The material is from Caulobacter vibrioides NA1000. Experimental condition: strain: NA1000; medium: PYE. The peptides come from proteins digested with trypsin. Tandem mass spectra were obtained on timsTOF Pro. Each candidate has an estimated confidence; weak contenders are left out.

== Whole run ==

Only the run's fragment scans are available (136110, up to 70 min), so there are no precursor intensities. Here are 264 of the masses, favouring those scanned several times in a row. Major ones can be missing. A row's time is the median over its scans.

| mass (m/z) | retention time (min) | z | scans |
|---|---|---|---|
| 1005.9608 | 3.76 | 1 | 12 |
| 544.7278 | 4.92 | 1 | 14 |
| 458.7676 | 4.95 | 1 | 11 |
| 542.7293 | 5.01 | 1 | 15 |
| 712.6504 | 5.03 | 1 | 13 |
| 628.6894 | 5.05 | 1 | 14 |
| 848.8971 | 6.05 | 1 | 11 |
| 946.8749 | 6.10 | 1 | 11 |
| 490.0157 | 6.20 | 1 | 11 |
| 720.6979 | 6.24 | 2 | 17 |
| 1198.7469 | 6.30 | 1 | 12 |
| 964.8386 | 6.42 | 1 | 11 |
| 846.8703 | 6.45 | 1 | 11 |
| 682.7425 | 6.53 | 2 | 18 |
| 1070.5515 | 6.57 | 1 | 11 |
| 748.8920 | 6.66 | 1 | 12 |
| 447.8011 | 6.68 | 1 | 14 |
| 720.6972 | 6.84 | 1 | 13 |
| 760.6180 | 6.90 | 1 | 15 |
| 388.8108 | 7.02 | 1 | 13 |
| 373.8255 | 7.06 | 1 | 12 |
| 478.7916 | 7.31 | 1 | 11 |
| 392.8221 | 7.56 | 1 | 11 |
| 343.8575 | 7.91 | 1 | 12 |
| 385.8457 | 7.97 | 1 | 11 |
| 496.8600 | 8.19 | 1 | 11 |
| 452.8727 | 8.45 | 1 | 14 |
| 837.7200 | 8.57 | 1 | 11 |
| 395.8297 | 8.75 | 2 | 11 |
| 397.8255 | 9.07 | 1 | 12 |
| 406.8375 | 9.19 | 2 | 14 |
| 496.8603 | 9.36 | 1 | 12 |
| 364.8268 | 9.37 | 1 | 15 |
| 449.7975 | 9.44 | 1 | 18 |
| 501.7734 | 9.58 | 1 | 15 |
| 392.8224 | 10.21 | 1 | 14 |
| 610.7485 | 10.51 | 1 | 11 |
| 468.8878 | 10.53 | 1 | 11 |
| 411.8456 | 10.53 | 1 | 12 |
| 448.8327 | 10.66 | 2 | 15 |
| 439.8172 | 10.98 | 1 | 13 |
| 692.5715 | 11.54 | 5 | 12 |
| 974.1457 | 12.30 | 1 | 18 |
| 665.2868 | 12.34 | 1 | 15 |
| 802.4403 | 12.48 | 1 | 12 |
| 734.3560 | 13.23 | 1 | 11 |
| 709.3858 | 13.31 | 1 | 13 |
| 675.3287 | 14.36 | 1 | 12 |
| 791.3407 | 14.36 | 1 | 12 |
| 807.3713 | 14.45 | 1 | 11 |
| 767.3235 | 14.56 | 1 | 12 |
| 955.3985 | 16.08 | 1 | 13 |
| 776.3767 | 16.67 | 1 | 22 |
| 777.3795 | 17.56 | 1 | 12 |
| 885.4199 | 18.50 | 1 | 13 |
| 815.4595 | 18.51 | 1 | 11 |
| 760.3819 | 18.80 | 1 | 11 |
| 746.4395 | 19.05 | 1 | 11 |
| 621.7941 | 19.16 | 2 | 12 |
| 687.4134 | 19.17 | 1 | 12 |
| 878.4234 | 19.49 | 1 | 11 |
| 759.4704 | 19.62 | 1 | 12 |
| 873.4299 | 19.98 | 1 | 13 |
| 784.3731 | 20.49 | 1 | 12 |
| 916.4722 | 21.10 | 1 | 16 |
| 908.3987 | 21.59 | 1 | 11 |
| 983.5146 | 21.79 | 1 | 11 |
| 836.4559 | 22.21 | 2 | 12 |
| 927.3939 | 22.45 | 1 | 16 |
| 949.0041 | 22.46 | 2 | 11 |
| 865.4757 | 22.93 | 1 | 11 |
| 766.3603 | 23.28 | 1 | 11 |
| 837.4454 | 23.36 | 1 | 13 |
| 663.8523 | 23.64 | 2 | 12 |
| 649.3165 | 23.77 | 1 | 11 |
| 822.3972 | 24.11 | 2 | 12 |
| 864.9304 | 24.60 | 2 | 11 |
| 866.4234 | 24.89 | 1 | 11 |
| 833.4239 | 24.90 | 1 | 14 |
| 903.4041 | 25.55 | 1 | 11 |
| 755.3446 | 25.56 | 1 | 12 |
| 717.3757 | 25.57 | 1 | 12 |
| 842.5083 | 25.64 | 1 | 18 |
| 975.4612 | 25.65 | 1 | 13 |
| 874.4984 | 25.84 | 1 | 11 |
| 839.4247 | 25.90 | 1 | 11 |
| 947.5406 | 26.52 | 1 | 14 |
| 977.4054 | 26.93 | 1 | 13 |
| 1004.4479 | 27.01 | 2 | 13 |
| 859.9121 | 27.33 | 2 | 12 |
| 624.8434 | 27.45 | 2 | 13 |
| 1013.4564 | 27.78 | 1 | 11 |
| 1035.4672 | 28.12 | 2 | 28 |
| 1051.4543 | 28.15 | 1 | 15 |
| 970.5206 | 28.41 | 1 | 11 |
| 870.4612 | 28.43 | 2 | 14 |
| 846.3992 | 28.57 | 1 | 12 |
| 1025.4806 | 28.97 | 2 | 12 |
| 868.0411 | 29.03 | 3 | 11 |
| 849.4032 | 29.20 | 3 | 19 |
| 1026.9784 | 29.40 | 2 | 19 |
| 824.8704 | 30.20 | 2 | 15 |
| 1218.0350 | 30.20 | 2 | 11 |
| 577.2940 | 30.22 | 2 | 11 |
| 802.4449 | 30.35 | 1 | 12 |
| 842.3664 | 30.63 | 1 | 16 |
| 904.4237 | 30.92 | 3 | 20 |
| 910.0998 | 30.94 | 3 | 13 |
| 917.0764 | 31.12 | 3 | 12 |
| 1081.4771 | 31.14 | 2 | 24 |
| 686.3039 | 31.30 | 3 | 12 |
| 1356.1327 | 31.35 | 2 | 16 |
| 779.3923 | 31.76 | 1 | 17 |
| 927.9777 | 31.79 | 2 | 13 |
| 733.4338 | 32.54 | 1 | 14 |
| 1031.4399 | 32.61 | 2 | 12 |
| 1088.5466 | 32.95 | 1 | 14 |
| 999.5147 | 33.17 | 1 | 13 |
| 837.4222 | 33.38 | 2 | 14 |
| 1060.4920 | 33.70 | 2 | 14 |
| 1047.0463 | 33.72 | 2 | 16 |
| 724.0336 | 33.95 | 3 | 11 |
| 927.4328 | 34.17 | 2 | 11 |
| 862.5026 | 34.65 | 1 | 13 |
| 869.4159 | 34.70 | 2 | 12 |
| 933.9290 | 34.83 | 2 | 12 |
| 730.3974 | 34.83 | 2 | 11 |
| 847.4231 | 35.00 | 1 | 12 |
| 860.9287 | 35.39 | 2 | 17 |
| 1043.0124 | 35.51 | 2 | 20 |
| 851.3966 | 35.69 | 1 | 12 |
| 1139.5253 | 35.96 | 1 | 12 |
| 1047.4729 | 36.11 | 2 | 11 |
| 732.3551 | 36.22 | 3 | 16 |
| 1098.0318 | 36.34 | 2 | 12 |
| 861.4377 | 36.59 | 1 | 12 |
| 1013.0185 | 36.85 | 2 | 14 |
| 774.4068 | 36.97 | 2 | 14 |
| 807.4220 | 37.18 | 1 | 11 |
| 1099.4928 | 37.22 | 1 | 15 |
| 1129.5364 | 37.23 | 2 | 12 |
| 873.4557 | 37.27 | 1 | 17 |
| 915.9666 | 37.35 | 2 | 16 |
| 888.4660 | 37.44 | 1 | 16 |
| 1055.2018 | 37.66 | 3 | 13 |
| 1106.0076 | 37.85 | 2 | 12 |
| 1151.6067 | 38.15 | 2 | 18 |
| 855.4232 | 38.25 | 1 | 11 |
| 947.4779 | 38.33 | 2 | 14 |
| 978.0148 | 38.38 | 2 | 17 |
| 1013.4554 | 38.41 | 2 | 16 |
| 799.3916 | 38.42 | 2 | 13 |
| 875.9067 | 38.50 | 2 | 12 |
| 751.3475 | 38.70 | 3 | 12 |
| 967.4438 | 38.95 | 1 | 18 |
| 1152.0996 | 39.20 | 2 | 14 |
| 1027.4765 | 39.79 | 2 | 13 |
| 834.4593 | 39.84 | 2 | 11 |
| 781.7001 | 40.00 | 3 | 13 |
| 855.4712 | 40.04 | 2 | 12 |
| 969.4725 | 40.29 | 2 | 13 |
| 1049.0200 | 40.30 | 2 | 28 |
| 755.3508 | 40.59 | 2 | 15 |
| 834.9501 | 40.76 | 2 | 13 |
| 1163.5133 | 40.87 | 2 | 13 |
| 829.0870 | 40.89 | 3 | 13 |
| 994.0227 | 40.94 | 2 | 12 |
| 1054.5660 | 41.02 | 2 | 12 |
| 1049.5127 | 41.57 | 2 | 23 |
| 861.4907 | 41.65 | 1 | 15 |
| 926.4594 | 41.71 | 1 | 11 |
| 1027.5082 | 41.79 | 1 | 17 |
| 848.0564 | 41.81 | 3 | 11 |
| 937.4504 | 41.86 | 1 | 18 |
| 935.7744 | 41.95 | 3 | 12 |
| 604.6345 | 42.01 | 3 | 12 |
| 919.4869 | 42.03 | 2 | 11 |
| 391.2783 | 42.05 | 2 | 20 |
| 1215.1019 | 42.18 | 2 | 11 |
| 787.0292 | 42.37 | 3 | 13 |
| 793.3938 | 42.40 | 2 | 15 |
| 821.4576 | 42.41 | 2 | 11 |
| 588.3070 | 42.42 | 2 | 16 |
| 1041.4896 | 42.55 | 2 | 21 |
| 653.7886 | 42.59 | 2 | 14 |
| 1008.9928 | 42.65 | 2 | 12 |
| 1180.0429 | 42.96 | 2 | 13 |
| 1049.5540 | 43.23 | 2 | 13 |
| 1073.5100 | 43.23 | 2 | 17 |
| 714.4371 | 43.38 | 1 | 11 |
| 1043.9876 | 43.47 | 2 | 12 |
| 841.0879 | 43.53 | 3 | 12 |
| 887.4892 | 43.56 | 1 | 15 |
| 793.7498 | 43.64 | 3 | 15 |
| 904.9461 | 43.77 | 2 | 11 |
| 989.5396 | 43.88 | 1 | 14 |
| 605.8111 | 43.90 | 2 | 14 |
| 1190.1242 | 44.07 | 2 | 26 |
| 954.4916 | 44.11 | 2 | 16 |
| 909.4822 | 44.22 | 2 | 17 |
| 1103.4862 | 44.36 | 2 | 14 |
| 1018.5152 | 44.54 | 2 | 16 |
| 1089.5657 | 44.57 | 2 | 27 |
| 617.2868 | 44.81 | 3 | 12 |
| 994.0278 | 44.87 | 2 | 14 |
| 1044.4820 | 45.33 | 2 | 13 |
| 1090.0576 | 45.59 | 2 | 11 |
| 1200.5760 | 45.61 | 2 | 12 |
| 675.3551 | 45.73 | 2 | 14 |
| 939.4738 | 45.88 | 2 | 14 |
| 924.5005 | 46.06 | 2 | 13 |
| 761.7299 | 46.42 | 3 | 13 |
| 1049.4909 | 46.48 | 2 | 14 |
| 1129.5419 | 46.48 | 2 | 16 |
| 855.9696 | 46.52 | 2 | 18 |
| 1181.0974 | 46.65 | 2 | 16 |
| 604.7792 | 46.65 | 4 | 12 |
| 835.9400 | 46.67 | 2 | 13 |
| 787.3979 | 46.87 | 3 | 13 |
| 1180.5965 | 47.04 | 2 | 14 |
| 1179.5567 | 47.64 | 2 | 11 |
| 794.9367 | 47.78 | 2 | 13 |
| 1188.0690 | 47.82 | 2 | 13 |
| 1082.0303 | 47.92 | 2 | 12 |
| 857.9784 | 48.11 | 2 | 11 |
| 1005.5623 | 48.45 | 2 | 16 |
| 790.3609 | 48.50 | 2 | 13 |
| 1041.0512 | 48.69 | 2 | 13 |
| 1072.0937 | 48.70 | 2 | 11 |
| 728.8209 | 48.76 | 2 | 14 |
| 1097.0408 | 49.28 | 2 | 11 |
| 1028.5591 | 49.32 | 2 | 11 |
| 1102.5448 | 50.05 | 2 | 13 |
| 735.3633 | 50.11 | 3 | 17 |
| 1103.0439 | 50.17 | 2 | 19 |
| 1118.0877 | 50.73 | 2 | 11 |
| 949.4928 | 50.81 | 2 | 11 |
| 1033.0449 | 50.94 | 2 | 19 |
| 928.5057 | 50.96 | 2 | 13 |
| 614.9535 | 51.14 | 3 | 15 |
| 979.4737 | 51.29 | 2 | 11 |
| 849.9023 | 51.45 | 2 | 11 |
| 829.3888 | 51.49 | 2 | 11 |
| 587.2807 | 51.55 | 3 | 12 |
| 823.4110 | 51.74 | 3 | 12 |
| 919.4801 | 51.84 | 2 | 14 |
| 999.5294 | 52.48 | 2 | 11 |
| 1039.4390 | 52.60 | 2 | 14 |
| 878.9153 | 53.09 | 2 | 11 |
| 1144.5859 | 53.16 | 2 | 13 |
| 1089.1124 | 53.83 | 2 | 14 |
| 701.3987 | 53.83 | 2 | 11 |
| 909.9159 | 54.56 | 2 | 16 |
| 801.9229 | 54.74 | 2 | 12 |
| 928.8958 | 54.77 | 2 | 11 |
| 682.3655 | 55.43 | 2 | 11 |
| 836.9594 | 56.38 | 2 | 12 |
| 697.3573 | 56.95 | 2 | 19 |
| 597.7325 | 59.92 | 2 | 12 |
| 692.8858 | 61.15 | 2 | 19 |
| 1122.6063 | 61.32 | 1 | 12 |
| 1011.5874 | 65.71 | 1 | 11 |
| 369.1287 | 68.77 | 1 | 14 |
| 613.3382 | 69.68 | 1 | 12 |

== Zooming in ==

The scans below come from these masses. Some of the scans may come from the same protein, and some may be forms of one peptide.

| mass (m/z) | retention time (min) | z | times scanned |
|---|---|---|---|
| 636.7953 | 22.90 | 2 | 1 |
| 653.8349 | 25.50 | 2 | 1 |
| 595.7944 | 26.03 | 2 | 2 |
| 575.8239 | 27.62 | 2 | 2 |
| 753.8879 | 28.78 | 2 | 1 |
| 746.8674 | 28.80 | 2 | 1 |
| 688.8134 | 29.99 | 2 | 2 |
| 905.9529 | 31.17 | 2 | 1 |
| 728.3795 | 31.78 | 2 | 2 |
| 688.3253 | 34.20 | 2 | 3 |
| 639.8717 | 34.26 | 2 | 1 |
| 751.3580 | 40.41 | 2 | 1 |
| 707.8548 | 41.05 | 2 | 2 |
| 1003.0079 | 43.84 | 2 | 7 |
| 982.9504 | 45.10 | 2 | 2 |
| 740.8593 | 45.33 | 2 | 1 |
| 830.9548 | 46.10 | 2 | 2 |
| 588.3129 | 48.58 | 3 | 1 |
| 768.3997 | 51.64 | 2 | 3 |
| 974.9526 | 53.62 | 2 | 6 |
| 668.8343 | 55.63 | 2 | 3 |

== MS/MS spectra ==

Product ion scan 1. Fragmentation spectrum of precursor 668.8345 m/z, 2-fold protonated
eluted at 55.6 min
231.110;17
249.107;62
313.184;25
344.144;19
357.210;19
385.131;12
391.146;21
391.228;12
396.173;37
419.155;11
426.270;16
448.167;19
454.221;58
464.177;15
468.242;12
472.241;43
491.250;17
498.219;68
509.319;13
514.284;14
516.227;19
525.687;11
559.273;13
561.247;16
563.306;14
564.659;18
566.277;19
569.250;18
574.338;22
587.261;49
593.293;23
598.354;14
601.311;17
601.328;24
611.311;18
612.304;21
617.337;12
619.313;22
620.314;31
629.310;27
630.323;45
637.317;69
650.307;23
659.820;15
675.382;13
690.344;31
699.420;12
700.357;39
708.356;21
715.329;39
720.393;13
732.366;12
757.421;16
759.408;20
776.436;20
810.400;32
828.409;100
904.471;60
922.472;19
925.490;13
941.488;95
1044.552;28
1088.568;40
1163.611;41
Assigned peaks:
| m/z | ion |
|---|---|
| 249.107 | y(2) |
| 313.184 | internal LAQ |
| 344.144 | b(3) |
| 357.210 | internal ATLA |
| 396.173 | y(3) |
| 426.270 | internal LAQL |
| 491.250 | y(4)-H2O |
| 498.219 | b(5)-H2O |
| 516.227 | b(5) |
| 611.311 | b(6)-H2O |
| 619.313 | y(5)-H2O |
| 629.310 | b(6) |
| 637.317 | y(5) |
| 659.820 | precursor-H2O++ |
| 690.344 | y(6)-H2O |
| 700.357 | b(7) |
| 708.356 | y(6) |
| 810.400 | b(8)-H2O |
| 828.409 | b(8) |
| 904.471 | y(8)-H2O |
| 922.472 | y(8) |
| 941.488 | b(9) |
| 1088.568 | b(10) |
Best match: LDDATLAQLFTE 99%
From: Putative NADH dehydrogenase/NAD(P)H nitroreductase CCNA_00059 (CCNA_00059, B8GXF0)

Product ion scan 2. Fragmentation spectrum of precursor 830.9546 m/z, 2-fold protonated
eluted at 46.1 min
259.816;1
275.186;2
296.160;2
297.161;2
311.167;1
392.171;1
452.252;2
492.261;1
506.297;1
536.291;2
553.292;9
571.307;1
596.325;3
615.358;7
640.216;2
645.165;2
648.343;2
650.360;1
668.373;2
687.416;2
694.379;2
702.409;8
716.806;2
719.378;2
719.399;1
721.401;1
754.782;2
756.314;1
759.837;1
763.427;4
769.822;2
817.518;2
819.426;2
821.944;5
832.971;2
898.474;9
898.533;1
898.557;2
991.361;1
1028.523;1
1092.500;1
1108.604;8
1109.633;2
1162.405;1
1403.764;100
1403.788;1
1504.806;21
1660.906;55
Assigned peaks:
| m/z | ion |
|---|---|
| 296.160 | internal TPP |
| 452.252 | b(5) |
| 506.297 | internal PPTPL |
| 553.292 | b(6) |
| 596.325 | y(11)-H2O++ |
| 615.358 | y(5) |
| 650.360 | b(7) |
| 763.427 | b(8) |
| 821.944 | precursor-H2O++ |
| 898.474 | y(8) |
| 1028.523 | b(11)-H2O |
| 1108.604 | y(10) |
| 1403.764 | y(13) |
| 1504.806 | y(14) |
| 1660.906 | precursor |
Best match: GVTPPTPLPDAPPFVR 90%
From: Chemotaxis protein cheW (CCNA_03120, A0A0H3CCB8)

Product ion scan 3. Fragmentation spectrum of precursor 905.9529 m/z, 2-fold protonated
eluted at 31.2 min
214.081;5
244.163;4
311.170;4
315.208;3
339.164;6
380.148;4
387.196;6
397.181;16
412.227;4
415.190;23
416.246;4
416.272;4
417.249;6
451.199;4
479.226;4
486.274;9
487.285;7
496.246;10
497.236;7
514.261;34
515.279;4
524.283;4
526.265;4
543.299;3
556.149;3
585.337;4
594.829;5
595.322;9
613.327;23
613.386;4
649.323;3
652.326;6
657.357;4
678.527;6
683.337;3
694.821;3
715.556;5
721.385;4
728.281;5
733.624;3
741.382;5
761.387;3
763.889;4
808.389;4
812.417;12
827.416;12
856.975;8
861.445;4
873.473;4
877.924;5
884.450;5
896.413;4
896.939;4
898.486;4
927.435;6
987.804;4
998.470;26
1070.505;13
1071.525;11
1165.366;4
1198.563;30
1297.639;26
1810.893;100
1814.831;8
Assigned peaks:
| m/z | ion |
|---|---|
| 244.163 | y(2) |
| 387.196 | a(5) |
| 397.181 | b(5)-H2O |
| 415.190 | b(5) |
| 416.246 | y(4) |
| 487.285 | y(5) |
| 496.246 | b(6)-H2O |
| 497.236 | b(6)-NH3 |
| 514.261 | b(6) |
| 595.322 | b(7)-H2O |
| 613.327 | b(7) |
| 649.323 | y(12)++ |
| 721.385 | y(7) |
| 741.382 | b(8) |
| 812.417 | b(9) |
| 884.450 | y(8) |
| 896.939 | precursor-H2O++ |
| 927.435 | b(10) |
| 1070.505 | y(10) |
| 1198.563 | y(11) |
| 1297.639 | y(12) |
| 1810.893 | precursor |
Best match: SAQGAVVQADYSFATAPK 99%
From: AraC-family transcriptional regulator (CCNA_01857, A0A0H3CAH0)

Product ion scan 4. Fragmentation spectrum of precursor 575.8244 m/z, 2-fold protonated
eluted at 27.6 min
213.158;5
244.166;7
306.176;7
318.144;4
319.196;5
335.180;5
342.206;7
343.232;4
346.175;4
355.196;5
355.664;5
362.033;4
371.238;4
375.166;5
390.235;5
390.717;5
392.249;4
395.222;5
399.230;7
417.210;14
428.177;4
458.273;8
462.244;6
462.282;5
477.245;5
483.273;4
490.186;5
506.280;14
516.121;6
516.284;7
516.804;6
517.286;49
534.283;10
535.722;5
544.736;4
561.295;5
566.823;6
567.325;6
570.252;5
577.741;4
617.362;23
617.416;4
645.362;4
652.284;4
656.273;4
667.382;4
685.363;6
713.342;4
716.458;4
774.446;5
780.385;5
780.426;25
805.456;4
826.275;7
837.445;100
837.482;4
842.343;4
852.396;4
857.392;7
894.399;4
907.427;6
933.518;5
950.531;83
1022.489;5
Assigned peaks:
| m/z | ion |
|---|---|
| 213.158 | internal VI |
| 319.196 | y(3) |
| 390.235 | y(4) |
| 390.717 | y(8)++ |
| 516.284 | b(5)-H2O |
| 566.823 | precursor-H2O++ |
| 567.325 | precursor-H2O++ iso1 |
| 617.362 | y(7) |
| 780.426 | y(8) |
| 837.445 | y(9) |
| 950.531 | y(10) |
Best match: TVIGYVGAAATK 99%
From: Transport permease protein (CCNA_03482, A0A0H3CBP8)

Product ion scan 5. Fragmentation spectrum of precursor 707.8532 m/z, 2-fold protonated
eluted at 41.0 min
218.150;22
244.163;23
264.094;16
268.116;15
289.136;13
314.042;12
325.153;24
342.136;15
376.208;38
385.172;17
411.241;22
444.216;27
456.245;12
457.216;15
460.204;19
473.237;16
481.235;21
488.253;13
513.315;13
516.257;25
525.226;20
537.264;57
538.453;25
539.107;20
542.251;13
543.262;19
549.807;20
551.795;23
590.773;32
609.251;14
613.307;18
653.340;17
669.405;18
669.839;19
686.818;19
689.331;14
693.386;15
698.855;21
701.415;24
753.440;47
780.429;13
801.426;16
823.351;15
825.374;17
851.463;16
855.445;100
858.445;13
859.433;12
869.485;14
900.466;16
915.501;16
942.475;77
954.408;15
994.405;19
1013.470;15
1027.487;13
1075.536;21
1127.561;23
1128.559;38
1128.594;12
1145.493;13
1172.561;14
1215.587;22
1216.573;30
Assigned peaks:
| m/z | ion |
|---|---|
| 244.163 | y(2) |
| 385.172 | b(4)-NH3 |
| 473.237 | b(5) |
| 542.251 | b(6)-H2O |
| 689.331 | b(7)-H2O |
| 698.855 | precursor-H2O++ |
| 855.445 | y(7) |
| 859.433 | b(9)-H2O |
| 942.475 | y(8) |
| 1127.561 | y(10) |
Best match: SISNASFGIYMPK 65%
From: Transport permease protein (CCNA_03482, A0A0H3CBP8), if the peptide is right

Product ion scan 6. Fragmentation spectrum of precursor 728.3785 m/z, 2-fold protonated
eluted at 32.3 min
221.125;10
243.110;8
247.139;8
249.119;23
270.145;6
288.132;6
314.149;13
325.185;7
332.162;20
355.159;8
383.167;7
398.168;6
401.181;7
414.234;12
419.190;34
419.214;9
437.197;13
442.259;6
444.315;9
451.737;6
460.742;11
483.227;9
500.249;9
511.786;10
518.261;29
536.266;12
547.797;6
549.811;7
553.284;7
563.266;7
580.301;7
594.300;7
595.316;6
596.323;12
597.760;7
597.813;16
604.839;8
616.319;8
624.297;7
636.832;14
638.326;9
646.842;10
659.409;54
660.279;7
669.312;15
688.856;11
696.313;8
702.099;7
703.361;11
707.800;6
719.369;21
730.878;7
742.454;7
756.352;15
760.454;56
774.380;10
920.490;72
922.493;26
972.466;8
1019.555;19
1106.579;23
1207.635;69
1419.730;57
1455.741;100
Assigned peaks:
| m/z | ion |
|---|---|
| 221.125 | a(2) |
| 249.119 | b(2) |
| 332.162 | b(3)-H2O |
| 419.190 | b(4)-H2O |
| 437.197 | b(4) |
| 444.315 | y(4) |
| 451.737 | y(9)-H2O++ |
| 460.742 | y(9)++ |
| 518.261 | b(5)-H2O |
| 536.266 | b(5) |
| 595.316 | y(12)-H2O++ |
| 659.409 | y(7) |
| 696.313 | b(6) |
| 719.369 | precursor-H2O++ |
| 742.454 | y(8)-H2O |
| 760.454 | y(8) |
| 920.490 | y(9) |
| 1019.555 | y(10) |
| 1106.579 | y(11) |
| 1207.635 | y(12) |
| 1455.741 | precursor |
Best match: FTTSVC(+57.02)TGSALLAK 99%
From: AraC-family transcriptional regulator (CCNA_01857, A0A0H3CAH0)

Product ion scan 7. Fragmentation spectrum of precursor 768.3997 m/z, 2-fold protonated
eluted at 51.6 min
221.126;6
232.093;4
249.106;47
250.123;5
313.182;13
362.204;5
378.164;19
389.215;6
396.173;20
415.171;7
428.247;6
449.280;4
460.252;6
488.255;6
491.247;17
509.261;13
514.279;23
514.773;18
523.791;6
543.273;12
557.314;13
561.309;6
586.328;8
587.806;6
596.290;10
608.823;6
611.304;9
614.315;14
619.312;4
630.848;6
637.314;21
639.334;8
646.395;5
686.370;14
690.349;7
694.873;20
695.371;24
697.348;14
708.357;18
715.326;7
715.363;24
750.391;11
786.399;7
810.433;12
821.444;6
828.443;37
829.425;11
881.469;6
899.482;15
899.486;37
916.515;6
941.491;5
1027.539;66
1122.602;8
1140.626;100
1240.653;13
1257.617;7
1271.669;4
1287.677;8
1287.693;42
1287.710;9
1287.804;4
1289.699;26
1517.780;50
Compared with scan 1, this peptide measures about 199.13 Da heavier. The peaks in common include scan 1's y(2), y(3), y(5) and y(6). Shifted by that mass: that scan's b(3) to 543.273 (b(5) here), b(5) to 715.363 (b(7) here), b(6) to 828.443 (b(8) here), b(7) to 899.482 (b(9) here), b(8) to 1027.539 (b(10) here).
Assigned peaks:
| m/z | ion |
|---|---|
| 249.106 | y(2) |
| 362.204 | internal LFT |
| 378.164 | y(3)-H2O |
| 389.215 | internal QLF |
| 396.173 | y(3) |
| 428.247 | b(4) |
| 460.252 | internal AQLF |
| 491.247 | y(4)-H2O |
| 509.261 | y(4) |
| 514.279 | b(10)++ |
| 543.273 | b(5) |
| 614.315 | b(6) |
| 619.312 | y(5)-H2O |
| 637.314 | y(5) |
| 686.370 | b(13)-NH3++ |
| 690.349 | y(6)-H2O |
| 694.873 | b(13)++ |
| 695.371 | b(13)++ iso1 |
| 697.348 | b(7)-H2O |
| 708.357 | y(6) |
| 715.363 | b(7) |
| 810.433 | b(8)-H2O |
| 821.444 | y(7) |
| 828.443 | b(8) |
| 881.469 | b(9)-H2O |
| 899.482 | b(9) |
| 1027.539 | b(10) |
| 1122.602 | b(11)-H2O |
| 1140.626 | b(11) |
| 1287.693 | b(12) |
Best match: AKLDDATLAQLFTE 99%
From: Putative NADH dehydrogenase/NAD(P)H nitroreductase CCNA_00059 (CCNA_00059, B8GXF0)

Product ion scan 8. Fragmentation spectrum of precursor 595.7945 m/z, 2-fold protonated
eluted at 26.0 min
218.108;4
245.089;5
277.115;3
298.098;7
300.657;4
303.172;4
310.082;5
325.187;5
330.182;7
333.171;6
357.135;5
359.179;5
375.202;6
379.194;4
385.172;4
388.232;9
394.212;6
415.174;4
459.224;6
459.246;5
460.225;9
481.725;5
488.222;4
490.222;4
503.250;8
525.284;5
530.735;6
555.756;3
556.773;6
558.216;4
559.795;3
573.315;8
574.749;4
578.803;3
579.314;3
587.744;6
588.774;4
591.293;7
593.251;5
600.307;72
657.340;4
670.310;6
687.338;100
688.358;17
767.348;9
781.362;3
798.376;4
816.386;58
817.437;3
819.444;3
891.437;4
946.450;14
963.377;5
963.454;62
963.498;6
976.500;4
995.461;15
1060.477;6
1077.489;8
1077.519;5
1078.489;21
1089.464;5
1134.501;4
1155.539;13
Assigned peaks:
| m/z | ion |
|---|---|
| 277.115 | internal FE |
| 300.657 | y(5)++ |
| 375.202 | b(3) |
| 388.232 | y(3) |
| 503.250 | y(4) |
| 530.735 | y(9)-NH3++ |
| 600.307 | y(5) |
| 670.310 | b(6)-H2O |
| 687.338 | y(6) |
| 798.376 | y(7)-H2O |
| 816.386 | y(7) |
| 963.454 | y(8) |
| 1060.477 | y(9)-NH3 |
| 1077.489 | y(9) |
Best match: INFESPDNVR 99%
From: Transcription termination factor Rho (rho, A0A0H3CG88)

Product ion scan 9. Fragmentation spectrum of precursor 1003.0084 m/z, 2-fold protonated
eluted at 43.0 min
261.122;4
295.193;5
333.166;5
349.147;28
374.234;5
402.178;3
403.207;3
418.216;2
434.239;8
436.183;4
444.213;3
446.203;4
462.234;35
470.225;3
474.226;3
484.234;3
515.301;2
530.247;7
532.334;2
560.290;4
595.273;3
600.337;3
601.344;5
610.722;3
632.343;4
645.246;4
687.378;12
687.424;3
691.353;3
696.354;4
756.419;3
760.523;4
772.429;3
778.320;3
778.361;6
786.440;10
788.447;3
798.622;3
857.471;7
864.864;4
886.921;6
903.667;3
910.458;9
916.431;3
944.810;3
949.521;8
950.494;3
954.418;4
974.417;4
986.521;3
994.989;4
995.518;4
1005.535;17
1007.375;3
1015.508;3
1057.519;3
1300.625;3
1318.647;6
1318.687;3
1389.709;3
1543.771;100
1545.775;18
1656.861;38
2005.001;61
Assigned peaks:
| m/z | ion |
|---|---|
| 349.147 | b(3) |
| 434.239 | a(4) |
| 462.234 | b(4) |
| 595.273 | internal PGPDDI |
| 600.337 | y(5) |
| 687.378 | y(6) |
| 786.440 | y(7) |
| 910.458 | y(16)++ |
| 949.521 | y(8) |
| 1300.625 | b(12)-H2O |
| 1318.647 | b(12) |
| 1389.709 | y(12) |
| 1543.771 | y(14) |
| 1656.861 | y(15) |
| 2005.001 | precursor |
Best match: ANYLPGPDDIYVSPSQIR 85%
From: Transcription termination factor Rho (rho, A0A0H3CG88)

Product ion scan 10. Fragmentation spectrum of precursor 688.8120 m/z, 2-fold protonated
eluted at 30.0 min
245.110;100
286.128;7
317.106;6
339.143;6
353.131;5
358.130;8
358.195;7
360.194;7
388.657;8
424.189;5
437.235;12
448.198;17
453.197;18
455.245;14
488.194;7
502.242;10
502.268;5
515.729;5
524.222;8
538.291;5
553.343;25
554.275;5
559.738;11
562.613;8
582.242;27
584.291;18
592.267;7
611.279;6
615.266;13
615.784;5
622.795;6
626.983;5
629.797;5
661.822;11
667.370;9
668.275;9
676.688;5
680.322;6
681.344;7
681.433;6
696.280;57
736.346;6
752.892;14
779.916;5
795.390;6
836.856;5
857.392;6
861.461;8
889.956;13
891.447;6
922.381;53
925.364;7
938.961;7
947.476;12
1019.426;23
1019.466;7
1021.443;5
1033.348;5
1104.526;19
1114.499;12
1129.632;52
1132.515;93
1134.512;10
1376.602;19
Assigned peaks:
| m/z | ion |
|---|---|
| 245.110 | y(2) |
| 339.143 | b(3) |
| 358.195 | y(3) |
| 388.657 | b(7)-NH3++ |
| 437.235 | y(4)-H2O |
| 455.245 | y(4) |
| 582.242 | b(5) |
| 584.291 | y(5) |
| 681.344 | y(6) |
| 696.280 | b(6) |
| 795.390 | y(7) |
| 922.381 | b(8) |
| 1019.426 | b(9) |
| 1021.443 | y(9)-NH3 |
| 1104.526 | a(10) |
| 1114.499 | b(10)-H2O |
| 1132.515 | b(10) |
| 1134.512 | y(10)-H2O |
Best match: SHNGWNPEPLPE 99%
From: Putative NADH dehydrogenase/NAD(P)H nitroreductase CCNA_00059 (CCNA_00059, B8GXF0)

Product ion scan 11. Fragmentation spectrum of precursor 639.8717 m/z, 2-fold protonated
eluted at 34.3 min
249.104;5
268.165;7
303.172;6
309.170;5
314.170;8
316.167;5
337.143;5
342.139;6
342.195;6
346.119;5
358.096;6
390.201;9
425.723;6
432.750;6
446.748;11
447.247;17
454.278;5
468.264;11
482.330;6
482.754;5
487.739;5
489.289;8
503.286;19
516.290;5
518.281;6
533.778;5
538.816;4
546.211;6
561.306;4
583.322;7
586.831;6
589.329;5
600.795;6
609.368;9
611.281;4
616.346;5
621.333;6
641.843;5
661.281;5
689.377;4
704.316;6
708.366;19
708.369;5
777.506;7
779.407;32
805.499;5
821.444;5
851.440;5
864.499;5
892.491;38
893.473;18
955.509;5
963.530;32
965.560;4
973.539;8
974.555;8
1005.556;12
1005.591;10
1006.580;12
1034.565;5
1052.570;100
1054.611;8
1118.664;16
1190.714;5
Assigned peaks:
| m/z | ion |
|---|---|
| 314.170 | internal EAL |
| 503.286 | b(9)++ |
| 518.281 | y(10)-NH3++ |
| 583.322 | y(11)++ |
| 586.831 | b(11)-NH3++ |
| 609.368 | b(5) |
| 708.366 | internal PERPVE |
| 805.499 | b(7) |
| 955.509 | y(9) |
| 1005.556 | b(9) |
| 1034.565 | y(10)-H2O |
| 1052.570 | y(10) |
| 1118.664 | b(10) |
Best match: ILPERPVEALAA 99%
From: Chemotaxis protein cheW (CCNA_03120, A0A0H3CCB8)

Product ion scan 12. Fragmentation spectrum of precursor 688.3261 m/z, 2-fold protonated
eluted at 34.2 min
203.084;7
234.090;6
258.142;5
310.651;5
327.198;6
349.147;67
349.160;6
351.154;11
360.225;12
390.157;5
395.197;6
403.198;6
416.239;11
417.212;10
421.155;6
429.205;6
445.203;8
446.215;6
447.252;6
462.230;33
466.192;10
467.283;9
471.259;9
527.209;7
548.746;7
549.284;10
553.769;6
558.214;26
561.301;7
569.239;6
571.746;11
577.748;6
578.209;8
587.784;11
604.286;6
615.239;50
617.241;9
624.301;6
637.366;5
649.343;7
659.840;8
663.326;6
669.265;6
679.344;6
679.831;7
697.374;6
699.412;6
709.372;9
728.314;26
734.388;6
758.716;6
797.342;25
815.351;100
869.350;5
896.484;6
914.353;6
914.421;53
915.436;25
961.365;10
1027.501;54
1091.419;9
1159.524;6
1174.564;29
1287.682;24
Assigned peaks:
| m/z | ion |
|---|---|
| 258.142 | internal SIG |
| 349.147 | b(3) |
| 360.225 | internal FIV |
| 421.155 | y(4) |
| 445.203 | b(4)-NH3 |
| 462.230 | b(4) |
| 558.214 | y(5) |
| 561.301 | b(5) |
| 587.784 | y(11)++ |
| 615.239 | y(6) |
| 728.314 | y(7) |
| 797.342 | y(8)-H2O |
| 815.351 | y(8) |
| 914.421 | y(9) |
| 1027.501 | y(10) |
| 1174.564 | y(11) |
Best match: SNFIVSIGHGTDE 99%
From: Putative NADH dehydrogenase/NAD(P)H nitroreductase CCNA_00059 (CCNA_00059, B8GXF0)

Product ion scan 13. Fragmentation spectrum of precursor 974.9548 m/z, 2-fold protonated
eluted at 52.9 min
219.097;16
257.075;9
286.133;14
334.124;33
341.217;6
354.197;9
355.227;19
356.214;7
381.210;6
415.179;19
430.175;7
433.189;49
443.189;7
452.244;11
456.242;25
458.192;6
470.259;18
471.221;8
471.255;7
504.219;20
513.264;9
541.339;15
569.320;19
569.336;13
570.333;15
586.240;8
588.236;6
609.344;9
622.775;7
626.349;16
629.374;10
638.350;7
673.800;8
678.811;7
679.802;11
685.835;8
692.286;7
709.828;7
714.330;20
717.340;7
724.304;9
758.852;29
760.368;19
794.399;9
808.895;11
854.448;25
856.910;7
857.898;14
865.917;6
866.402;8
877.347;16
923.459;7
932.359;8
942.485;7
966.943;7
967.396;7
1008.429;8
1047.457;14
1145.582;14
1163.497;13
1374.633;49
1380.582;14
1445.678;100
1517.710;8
Assigned peaks:
| m/z | ion |
|---|---|
| 219.097 | y(2) |
| 334.124 | y(3) |
| 355.227 | b(4) |
| 415.179 | y(4)-H2O |
| 433.189 | y(4) |
| 452.244 | b(5)-H2O |
| 470.259 | b(5) |
| 569.336 | b(6) |
| 626.349 | b(7) |
| 854.448 | b(9) |
| 923.459 | b(10)-H2O |
| 1008.429 | y(10) |
| 1145.582 | b(12) |
| 1374.633 | b(14) |
| 1380.582 | y(14) |
| 1445.678 | b(15) |
Best match: ALGLDVGPMSGFDNAAVDAE 99%
From: Putative NADH dehydrogenase/NAD(P)H nitroreductase CCNA_00059 (CCNA_00059, B8GXF0)

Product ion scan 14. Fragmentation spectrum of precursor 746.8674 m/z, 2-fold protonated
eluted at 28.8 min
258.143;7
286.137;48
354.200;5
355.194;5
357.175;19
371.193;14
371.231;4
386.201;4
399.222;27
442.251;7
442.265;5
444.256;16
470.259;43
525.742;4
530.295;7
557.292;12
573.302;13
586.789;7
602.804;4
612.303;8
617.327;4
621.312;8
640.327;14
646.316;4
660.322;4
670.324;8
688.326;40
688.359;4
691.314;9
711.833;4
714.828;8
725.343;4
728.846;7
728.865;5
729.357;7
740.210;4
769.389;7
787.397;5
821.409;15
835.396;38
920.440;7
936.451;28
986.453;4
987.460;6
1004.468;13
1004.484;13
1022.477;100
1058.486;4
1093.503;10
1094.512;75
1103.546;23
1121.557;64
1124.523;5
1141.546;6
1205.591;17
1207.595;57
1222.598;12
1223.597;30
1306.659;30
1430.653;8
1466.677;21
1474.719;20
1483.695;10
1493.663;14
Assigned peaks:
| m/z | ion |
|---|---|
| 258.143 | a(3) |
| 286.137 | b(3) |
| 371.231 | a(4) |
| 399.222 | b(4) |
| 442.265 | a(5) |
| 444.256 | y(4) |
| 470.259 | b(5) |
| 557.292 | b(6) |
| 573.302 | y(5) |
| 640.327 | b(7)-H2O |
| 670.324 | y(6)-H2O |
| 688.326 | y(6) |
| 787.397 | b(8)-H2O |
| 835.396 | y(7) |
| 920.440 | b(9) |
| 936.451 | y(8) |
| 1094.512 | y(10) |
| 1207.595 | y(11) |
| 1306.659 | y(12) |
Best match: GEVIASTFDEPATR 99%
From: Transcription termination factor Rho (rho, A0A0H3CG88)

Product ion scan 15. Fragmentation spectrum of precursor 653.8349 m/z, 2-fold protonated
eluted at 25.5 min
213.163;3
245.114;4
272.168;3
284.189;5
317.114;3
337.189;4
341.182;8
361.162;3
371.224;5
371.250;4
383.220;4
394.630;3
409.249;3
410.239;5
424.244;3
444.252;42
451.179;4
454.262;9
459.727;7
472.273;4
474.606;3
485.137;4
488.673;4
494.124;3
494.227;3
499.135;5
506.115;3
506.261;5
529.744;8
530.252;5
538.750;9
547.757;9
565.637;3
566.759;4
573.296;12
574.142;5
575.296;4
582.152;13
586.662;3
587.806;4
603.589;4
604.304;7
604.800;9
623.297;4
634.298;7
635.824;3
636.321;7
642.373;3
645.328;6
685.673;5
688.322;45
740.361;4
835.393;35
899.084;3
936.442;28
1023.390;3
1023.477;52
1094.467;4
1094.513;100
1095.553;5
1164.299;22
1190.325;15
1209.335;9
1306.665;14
Relative to scan 14, the neutral mass is about 186.07 Da lighter. Shared peaks include scan 14's y(4), y(5), y(6), y(7), y(8) and y(10). Shifted by that mass: that scan's b(4) to 213.163 (b(2) here), b(6) to 371.224 (b(4) here).
Assigned peaks:
| m/z | ion |
|---|---|
| 213.163 | b(2) |
| 371.224 | b(4) |
| 444.252 | y(4) |
| 451.179 | internal STFD |
| 454.262 | b(5)-H2O |
| 459.727 | y(8)-H2O++ |
| 472.273 | b(5) |
| 538.750 | y(10)-H2O++ |
| 547.757 | y(10)++ |
| 573.296 | y(5) |
| 604.304 | y(11)++ |
| 645.328 | precursor-NH3++ |
| 688.322 | y(6) |
| 835.393 | y(7) |
| 936.442 | y(8) |
| 1023.477 | y(9) |
| 1094.513 | y(10) |
| 1306.665 | precursor |
Best match: VIASTFDEPATR 99%
From: Transcription termination factor Rho (rho, A0A0H3CG88)

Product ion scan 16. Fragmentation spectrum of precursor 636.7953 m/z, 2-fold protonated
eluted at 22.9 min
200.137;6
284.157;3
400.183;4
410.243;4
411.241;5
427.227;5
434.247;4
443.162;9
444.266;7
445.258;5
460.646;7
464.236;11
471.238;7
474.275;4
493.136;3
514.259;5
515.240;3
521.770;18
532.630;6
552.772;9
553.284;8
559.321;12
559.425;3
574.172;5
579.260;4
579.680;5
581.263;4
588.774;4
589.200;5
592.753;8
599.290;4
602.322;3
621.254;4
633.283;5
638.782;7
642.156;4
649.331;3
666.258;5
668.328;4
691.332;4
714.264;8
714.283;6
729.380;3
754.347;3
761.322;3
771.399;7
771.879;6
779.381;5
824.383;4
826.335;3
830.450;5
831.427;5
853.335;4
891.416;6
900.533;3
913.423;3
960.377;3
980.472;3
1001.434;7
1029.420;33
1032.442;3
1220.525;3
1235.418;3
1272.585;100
Assigned peaks:
| m/z | ion |
|---|---|
| 464.236 | y(8)-H2O++ |
| 521.770 | y(9)++ |
| 559.321 | y(5) |
| 579.260 | b(10)++ |
| 581.263 | internal PDRDP |
| 714.264 | b(6) |
| 830.450 | y(7) |
| 1029.420 | b(9) |
| 1272.585 | precursor |
Best match: DDPDRDPFAKP 95%
From: AraC-family transcriptional regulator (CCNA_01857, A0A0H3CAH0)

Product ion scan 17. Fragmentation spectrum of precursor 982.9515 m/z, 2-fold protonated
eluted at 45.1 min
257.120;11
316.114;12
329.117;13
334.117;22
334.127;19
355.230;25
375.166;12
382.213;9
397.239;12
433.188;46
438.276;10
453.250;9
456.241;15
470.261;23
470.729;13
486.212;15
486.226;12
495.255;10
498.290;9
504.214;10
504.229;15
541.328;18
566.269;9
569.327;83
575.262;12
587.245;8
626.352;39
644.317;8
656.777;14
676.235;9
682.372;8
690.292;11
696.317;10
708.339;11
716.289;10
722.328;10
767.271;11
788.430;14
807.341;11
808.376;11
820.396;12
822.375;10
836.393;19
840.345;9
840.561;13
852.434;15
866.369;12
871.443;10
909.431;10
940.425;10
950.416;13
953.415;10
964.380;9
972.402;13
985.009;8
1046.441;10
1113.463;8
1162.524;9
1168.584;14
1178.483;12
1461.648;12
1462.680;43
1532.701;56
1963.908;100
Relative to scan 13, this peptide measures about 15.99 Da heavier. Recurring here: that scan's b(4), b(5), b(6), b(7), y(3) and y(4). Moved by the same mass: that scan's b(15) to 1461.648.
Assigned peaks:
| m/z | ion |
|---|---|
| 316.114 | y(3)-H2O |
| 334.127 | y(3) |
| 355.230 | b(4) |
| 433.188 | y(4) |
| 470.261 | b(5) |
| 486.226 | y(5)-H2O |
| 504.229 | y(5) |
| 569.327 | b(6) |
| 575.262 | y(6) |
| 626.352 | b(7) |
| 852.434 | b(9)-H2O |
| 1461.648 | b(15) |
| 1532.701 | b(16) |
Best match: ALGLDVGPM(+15.99)SGFDNAAVDAE 90%
From: Putative NADH dehydrogenase/NAD(P)H nitroreductase CCNA_00059 (CCNA_00059, B8GXF0)

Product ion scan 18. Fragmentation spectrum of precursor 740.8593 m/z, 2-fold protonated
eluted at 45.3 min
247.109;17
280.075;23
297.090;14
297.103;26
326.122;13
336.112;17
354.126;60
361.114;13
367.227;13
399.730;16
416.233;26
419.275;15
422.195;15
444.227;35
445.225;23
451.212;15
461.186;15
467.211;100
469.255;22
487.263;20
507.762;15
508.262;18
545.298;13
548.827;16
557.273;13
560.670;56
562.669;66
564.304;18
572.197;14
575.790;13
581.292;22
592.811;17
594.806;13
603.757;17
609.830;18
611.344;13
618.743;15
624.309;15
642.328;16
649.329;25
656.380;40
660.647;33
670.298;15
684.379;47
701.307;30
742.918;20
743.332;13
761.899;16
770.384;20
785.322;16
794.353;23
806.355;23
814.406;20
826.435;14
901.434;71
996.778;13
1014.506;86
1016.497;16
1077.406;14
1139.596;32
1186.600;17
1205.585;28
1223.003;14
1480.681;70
Assigned peaks:
| m/z | ion |
|---|---|
| 297.103 | y(2) |
| 336.112 | y(3)-H2O |
| 354.126 | y(3) |
| 416.233 | a(4) |
| 444.227 | b(4) |
| 467.211 | y(4) |
| 701.307 | b(6) |
| 785.322 | b(7)-NH3 |
| 901.434 | b(8) |
| 1014.506 | b(9) |
Best match: IMQAPC(+57.02)TVIIGYD 99%
From: Putative NADH dehydrogenase/NAD(P)H nitroreductase CCNA_00059 (CCNA_00059, B8GXF0)

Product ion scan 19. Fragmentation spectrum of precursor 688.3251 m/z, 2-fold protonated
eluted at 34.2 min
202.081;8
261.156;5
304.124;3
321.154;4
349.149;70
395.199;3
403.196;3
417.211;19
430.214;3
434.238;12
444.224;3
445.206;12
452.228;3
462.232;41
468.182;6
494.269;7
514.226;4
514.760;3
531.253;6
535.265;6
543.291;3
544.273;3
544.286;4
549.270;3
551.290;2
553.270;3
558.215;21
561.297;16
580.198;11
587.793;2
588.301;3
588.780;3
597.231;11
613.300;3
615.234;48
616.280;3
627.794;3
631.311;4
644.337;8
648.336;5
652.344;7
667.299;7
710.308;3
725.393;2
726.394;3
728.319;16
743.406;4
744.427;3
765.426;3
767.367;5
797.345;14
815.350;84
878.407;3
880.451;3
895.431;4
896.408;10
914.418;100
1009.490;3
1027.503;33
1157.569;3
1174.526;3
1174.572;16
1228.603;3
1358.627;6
Same precursor as scan 12 and at about the same time. Shared peaks include that scan's y(5), y(6), y(7), y(8), y(9), y(10), y(11) and y(11)++.
Assigned peaks:
| m/z | ion |
|---|---|
| 202.081 | b(2) |
| 321.154 | a(3) |
| 349.149 | b(3) |
| 434.238 | a(4) |
| 444.224 | b(4)-H2O |
| 445.206 | b(4)-NH3 |
| 462.232 | b(4) |
| 543.291 | b(5)-H2O |
| 544.273 | b(5)-NH3 |
| 558.215 | y(5) |
| 561.297 | b(5) |
| 587.793 | y(11)++ |
| 597.231 | y(6)-H2O |
| 615.234 | y(6) |
| 631.311 | b(6)-NH3 |
| 648.336 | b(6) |
| 710.308 | y(7)-H2O |
| 728.319 | y(7) |
| 743.406 | b(7)-H2O |
| 797.345 | y(8)-H2O |
| 815.350 | y(8) |
| 896.408 | y(9)-H2O |
| 914.418 | y(9) |
| 1009.490 | y(10)-H2O |
| 1027.503 | y(10) |
| 1174.572 | y(11) |
| 1228.603 | b(12) |
Best match: SNFIVSIGHGTDE 99%
From: Putative NADH dehydrogenase/NAD(P)H nitroreductase CCNA_00059 (CCNA_00059, B8GXF0)

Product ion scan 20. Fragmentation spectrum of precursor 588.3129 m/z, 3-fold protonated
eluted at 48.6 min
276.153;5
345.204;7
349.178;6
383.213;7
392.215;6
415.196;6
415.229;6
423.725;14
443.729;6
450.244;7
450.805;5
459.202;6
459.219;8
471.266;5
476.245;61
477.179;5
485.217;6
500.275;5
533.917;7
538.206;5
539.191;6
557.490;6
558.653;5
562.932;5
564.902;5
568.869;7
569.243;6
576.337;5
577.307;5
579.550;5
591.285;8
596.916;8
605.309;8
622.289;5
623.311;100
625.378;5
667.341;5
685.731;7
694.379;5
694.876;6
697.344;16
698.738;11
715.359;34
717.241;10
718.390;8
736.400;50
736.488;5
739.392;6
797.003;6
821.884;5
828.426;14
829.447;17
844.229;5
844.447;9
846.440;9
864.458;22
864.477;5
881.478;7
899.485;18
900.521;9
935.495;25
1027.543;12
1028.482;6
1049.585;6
Compared with scan 7, the neutral mass is about 227.13 Da heavier. Shared peaks include scan 7's b(7), b(9), b(10) and b(13)++. Moved by the same mass: scan 7's y(2) to 476.245 (y(4) here), y(3) to 623.311 (y(5) here), y(4) to 736.400 (y(6) here), y(5) to 864.458 (y(7) here), y(6) to 935.495 (y(8) here).
Assigned peaks:
| m/z | ion |
|---|---|
| 349.178 | b(7)-H2O++ |
| 423.725 | y(7)-H2O++ |
| 450.244 | b(9)++ |
| 459.219 | y(4)-NH3 |
| 476.245 | y(4) |
| 605.309 | y(5)-H2O |
| 623.311 | y(5) |
| 694.876 | b(13)++ |
| 715.359 | b(7) |
| 718.390 | y(6)-H2O |
| 736.400 | y(6) |
| 864.458 | y(7) |
| 881.478 | b(9)-H2O |
| 899.485 | b(9) |
| 935.495 | y(8) |
| 1027.543 | b(10) |
Best match: AKLDDATLAQLFTEAR 99%
From: Putative NADH dehydrogenase/NAD(P)H nitroreductase CCNA_00059 (CCNA_00059, B8GXF0)

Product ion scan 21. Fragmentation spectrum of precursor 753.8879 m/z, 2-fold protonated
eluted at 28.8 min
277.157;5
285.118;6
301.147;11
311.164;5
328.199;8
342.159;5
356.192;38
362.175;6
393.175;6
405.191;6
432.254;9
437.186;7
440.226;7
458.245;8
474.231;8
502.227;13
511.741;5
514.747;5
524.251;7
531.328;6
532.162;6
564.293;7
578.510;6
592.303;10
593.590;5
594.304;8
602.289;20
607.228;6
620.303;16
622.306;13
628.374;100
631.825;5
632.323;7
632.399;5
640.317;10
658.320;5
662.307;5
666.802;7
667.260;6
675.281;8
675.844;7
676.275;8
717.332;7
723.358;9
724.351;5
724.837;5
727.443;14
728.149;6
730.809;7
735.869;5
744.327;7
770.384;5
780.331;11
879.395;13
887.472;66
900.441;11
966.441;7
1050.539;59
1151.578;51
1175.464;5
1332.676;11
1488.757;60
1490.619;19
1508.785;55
Assigned peaks:
| m/z | ion |
|---|---|
| 301.147 | internal AQT |
| 328.199 | y(3)-NH3 |
| 356.192 | b(4) |
| 393.175 | internal QTY |
| 432.254 | y(4) |
| 531.328 | y(5) |
| 592.303 | a(6) |
| 602.289 | b(6)-H2O |
| 620.303 | b(6) |
| 628.374 | y(6) |
| 640.317 | y(11)++ |
| 675.844 | y(12)++ |
| 727.443 | y(7) |
| 780.331 | b(7) |
| 879.395 | b(8) |
| 887.472 | y(8) |
| 1050.539 | y(9) |
| 1151.578 | y(10) |
| 1332.676 | b(13) |
Best match: VGAQTYC(+57.02)VPVSAVR 99%
From: Chemotaxis protein cheW (CCNA_03120, A0A0H3CCB8)

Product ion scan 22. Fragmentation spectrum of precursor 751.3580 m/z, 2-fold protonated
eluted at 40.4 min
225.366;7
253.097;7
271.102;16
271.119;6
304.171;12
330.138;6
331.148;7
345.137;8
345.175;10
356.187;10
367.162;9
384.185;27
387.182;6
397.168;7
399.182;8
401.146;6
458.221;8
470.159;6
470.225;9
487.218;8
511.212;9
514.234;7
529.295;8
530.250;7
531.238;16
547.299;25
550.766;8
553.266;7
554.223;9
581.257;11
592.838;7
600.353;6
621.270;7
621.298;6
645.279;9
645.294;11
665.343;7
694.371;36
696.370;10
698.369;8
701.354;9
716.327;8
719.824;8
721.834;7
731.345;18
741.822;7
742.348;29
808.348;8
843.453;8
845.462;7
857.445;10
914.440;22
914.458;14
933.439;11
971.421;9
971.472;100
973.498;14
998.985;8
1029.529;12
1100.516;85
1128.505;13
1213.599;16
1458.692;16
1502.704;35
Assigned peaks:
| m/z | ion |
|---|---|
| 271.102 | b(3)-H2O |
| 384.185 | b(4)-H2O |
| 531.238 | b(5) |
| 547.299 | y(5) |
| 550.766 | y(10)++ |
| 645.279 | b(7) |
| 694.371 | y(6) |
| 742.348 | precursor-H2O++ |
| 808.348 | b(8) |
| 857.445 | y(7) |
| 914.458 | y(8) |
| 971.472 | y(9) |
| 1100.516 | y(10) |
| 1213.599 | y(11) |
Best match: NSSLQ(+0.98)GGYFMIGAR 99%
From: Putative NADH dehydrogenase/NAD(P)H nitroreductase CCNA_00059 (CCNA_00059, B8GXF0)

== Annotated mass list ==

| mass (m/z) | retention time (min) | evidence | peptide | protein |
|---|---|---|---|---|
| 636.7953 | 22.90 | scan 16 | DDPDRDPFAKP | AraC-family transcriptional regulator (A0A0H3CAH0) |
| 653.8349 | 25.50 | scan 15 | VIASTFDEPATR | rho |
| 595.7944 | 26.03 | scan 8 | INFESPDNVR | rho |
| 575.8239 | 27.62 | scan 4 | TVIGYVGAAATK | Transport permease protein (A0A0H3CBP8) |
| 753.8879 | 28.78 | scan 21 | VGAQTYC(+57.02)VPVSAVR | Chemotaxis protein cheW (A0A0H3CCB8) |
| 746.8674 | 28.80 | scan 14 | GEVIASTFDEPATR | rho |
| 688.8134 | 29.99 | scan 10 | SHNGWNPEPLPE | CCNA_00059 |
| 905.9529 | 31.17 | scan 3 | SAQGAVVQADYSFATAPK | AraC-family transcriptional regulator (A0A0H3CAH0) |
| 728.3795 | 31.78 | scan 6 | FTTSVC(+57.02)TGSALLAK | AraC-family transcriptional regulator (A0A0H3CAH0) |
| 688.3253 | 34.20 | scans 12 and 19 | SNFIVSIGHGTDE | CCNA_00059 |
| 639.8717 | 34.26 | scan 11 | ILPERPVEALAA | Chemotaxis protein cheW (A0A0H3CCB8) |
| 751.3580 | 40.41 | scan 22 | NSSLQ(+0.98)GGYFMIGAR | CCNA_00059 |
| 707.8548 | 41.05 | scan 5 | SISNASFGIYMPK (uncertain) | Transport permease protein (A0A0H3CBP8), if the peptide is right |
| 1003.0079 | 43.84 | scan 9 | ANYLPGPDDIYVSPSQIR | rho |
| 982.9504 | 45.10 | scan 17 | ALGLDVGPM(+15.99)SGFDNAAVDAE | CCNA_00059 |
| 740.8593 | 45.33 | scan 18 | IMQAPC(+57.02)TVIIGYD | CCNA_00059 |
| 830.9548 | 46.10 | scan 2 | GVTPPTPLPDAPPFVR | Chemotaxis protein cheW (A0A0H3CCB8) |
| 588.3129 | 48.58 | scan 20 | AKLDDATLAQLFTEAR | CCNA_00059 |
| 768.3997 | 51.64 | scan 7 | AKLDDATLAQLFTE | CCNA_00059 |
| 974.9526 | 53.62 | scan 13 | ALGLDVGPMSGFDNAAVDAE | CCNA_00059 |
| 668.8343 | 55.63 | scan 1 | LDDATLAQLFTE | CCNA_00059 |

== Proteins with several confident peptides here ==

- Scans 1, 7, 10, 12, 13, 17, 18, 19, 20 and 22: 8 peptides of Putative NADH dehydrogenase/NAD(P)H nitroreductase CCNA_00059 (CCNA_00059, B8GXF0). These scans cover residues 2-29, 77-89, 123-156 and 165-177 of its 195 residues.
- Scans 2, 11 and 21: 3 peptides of Chemotaxis protein cheW (CCNA_03120, A0A0H3CCB8). These scans cover residues 20-33, 37-52 and 147-158 of its 158 residues.
- Scans 3, 6 and 16: 3 peptides of AraC-family transcriptional regulator (CCNA_01857, A0A0H3CAH0). These scans cover residues 265-282, 316-329 and 408-418 of its 418 residues.
- Scans 8, 9, 14 and 15: 4 peptides of Transcription termination factor Rho (rho, A0A0H3CG88). These scans cover residues 129-146, 178-187 and 284-297 of its 477 residues.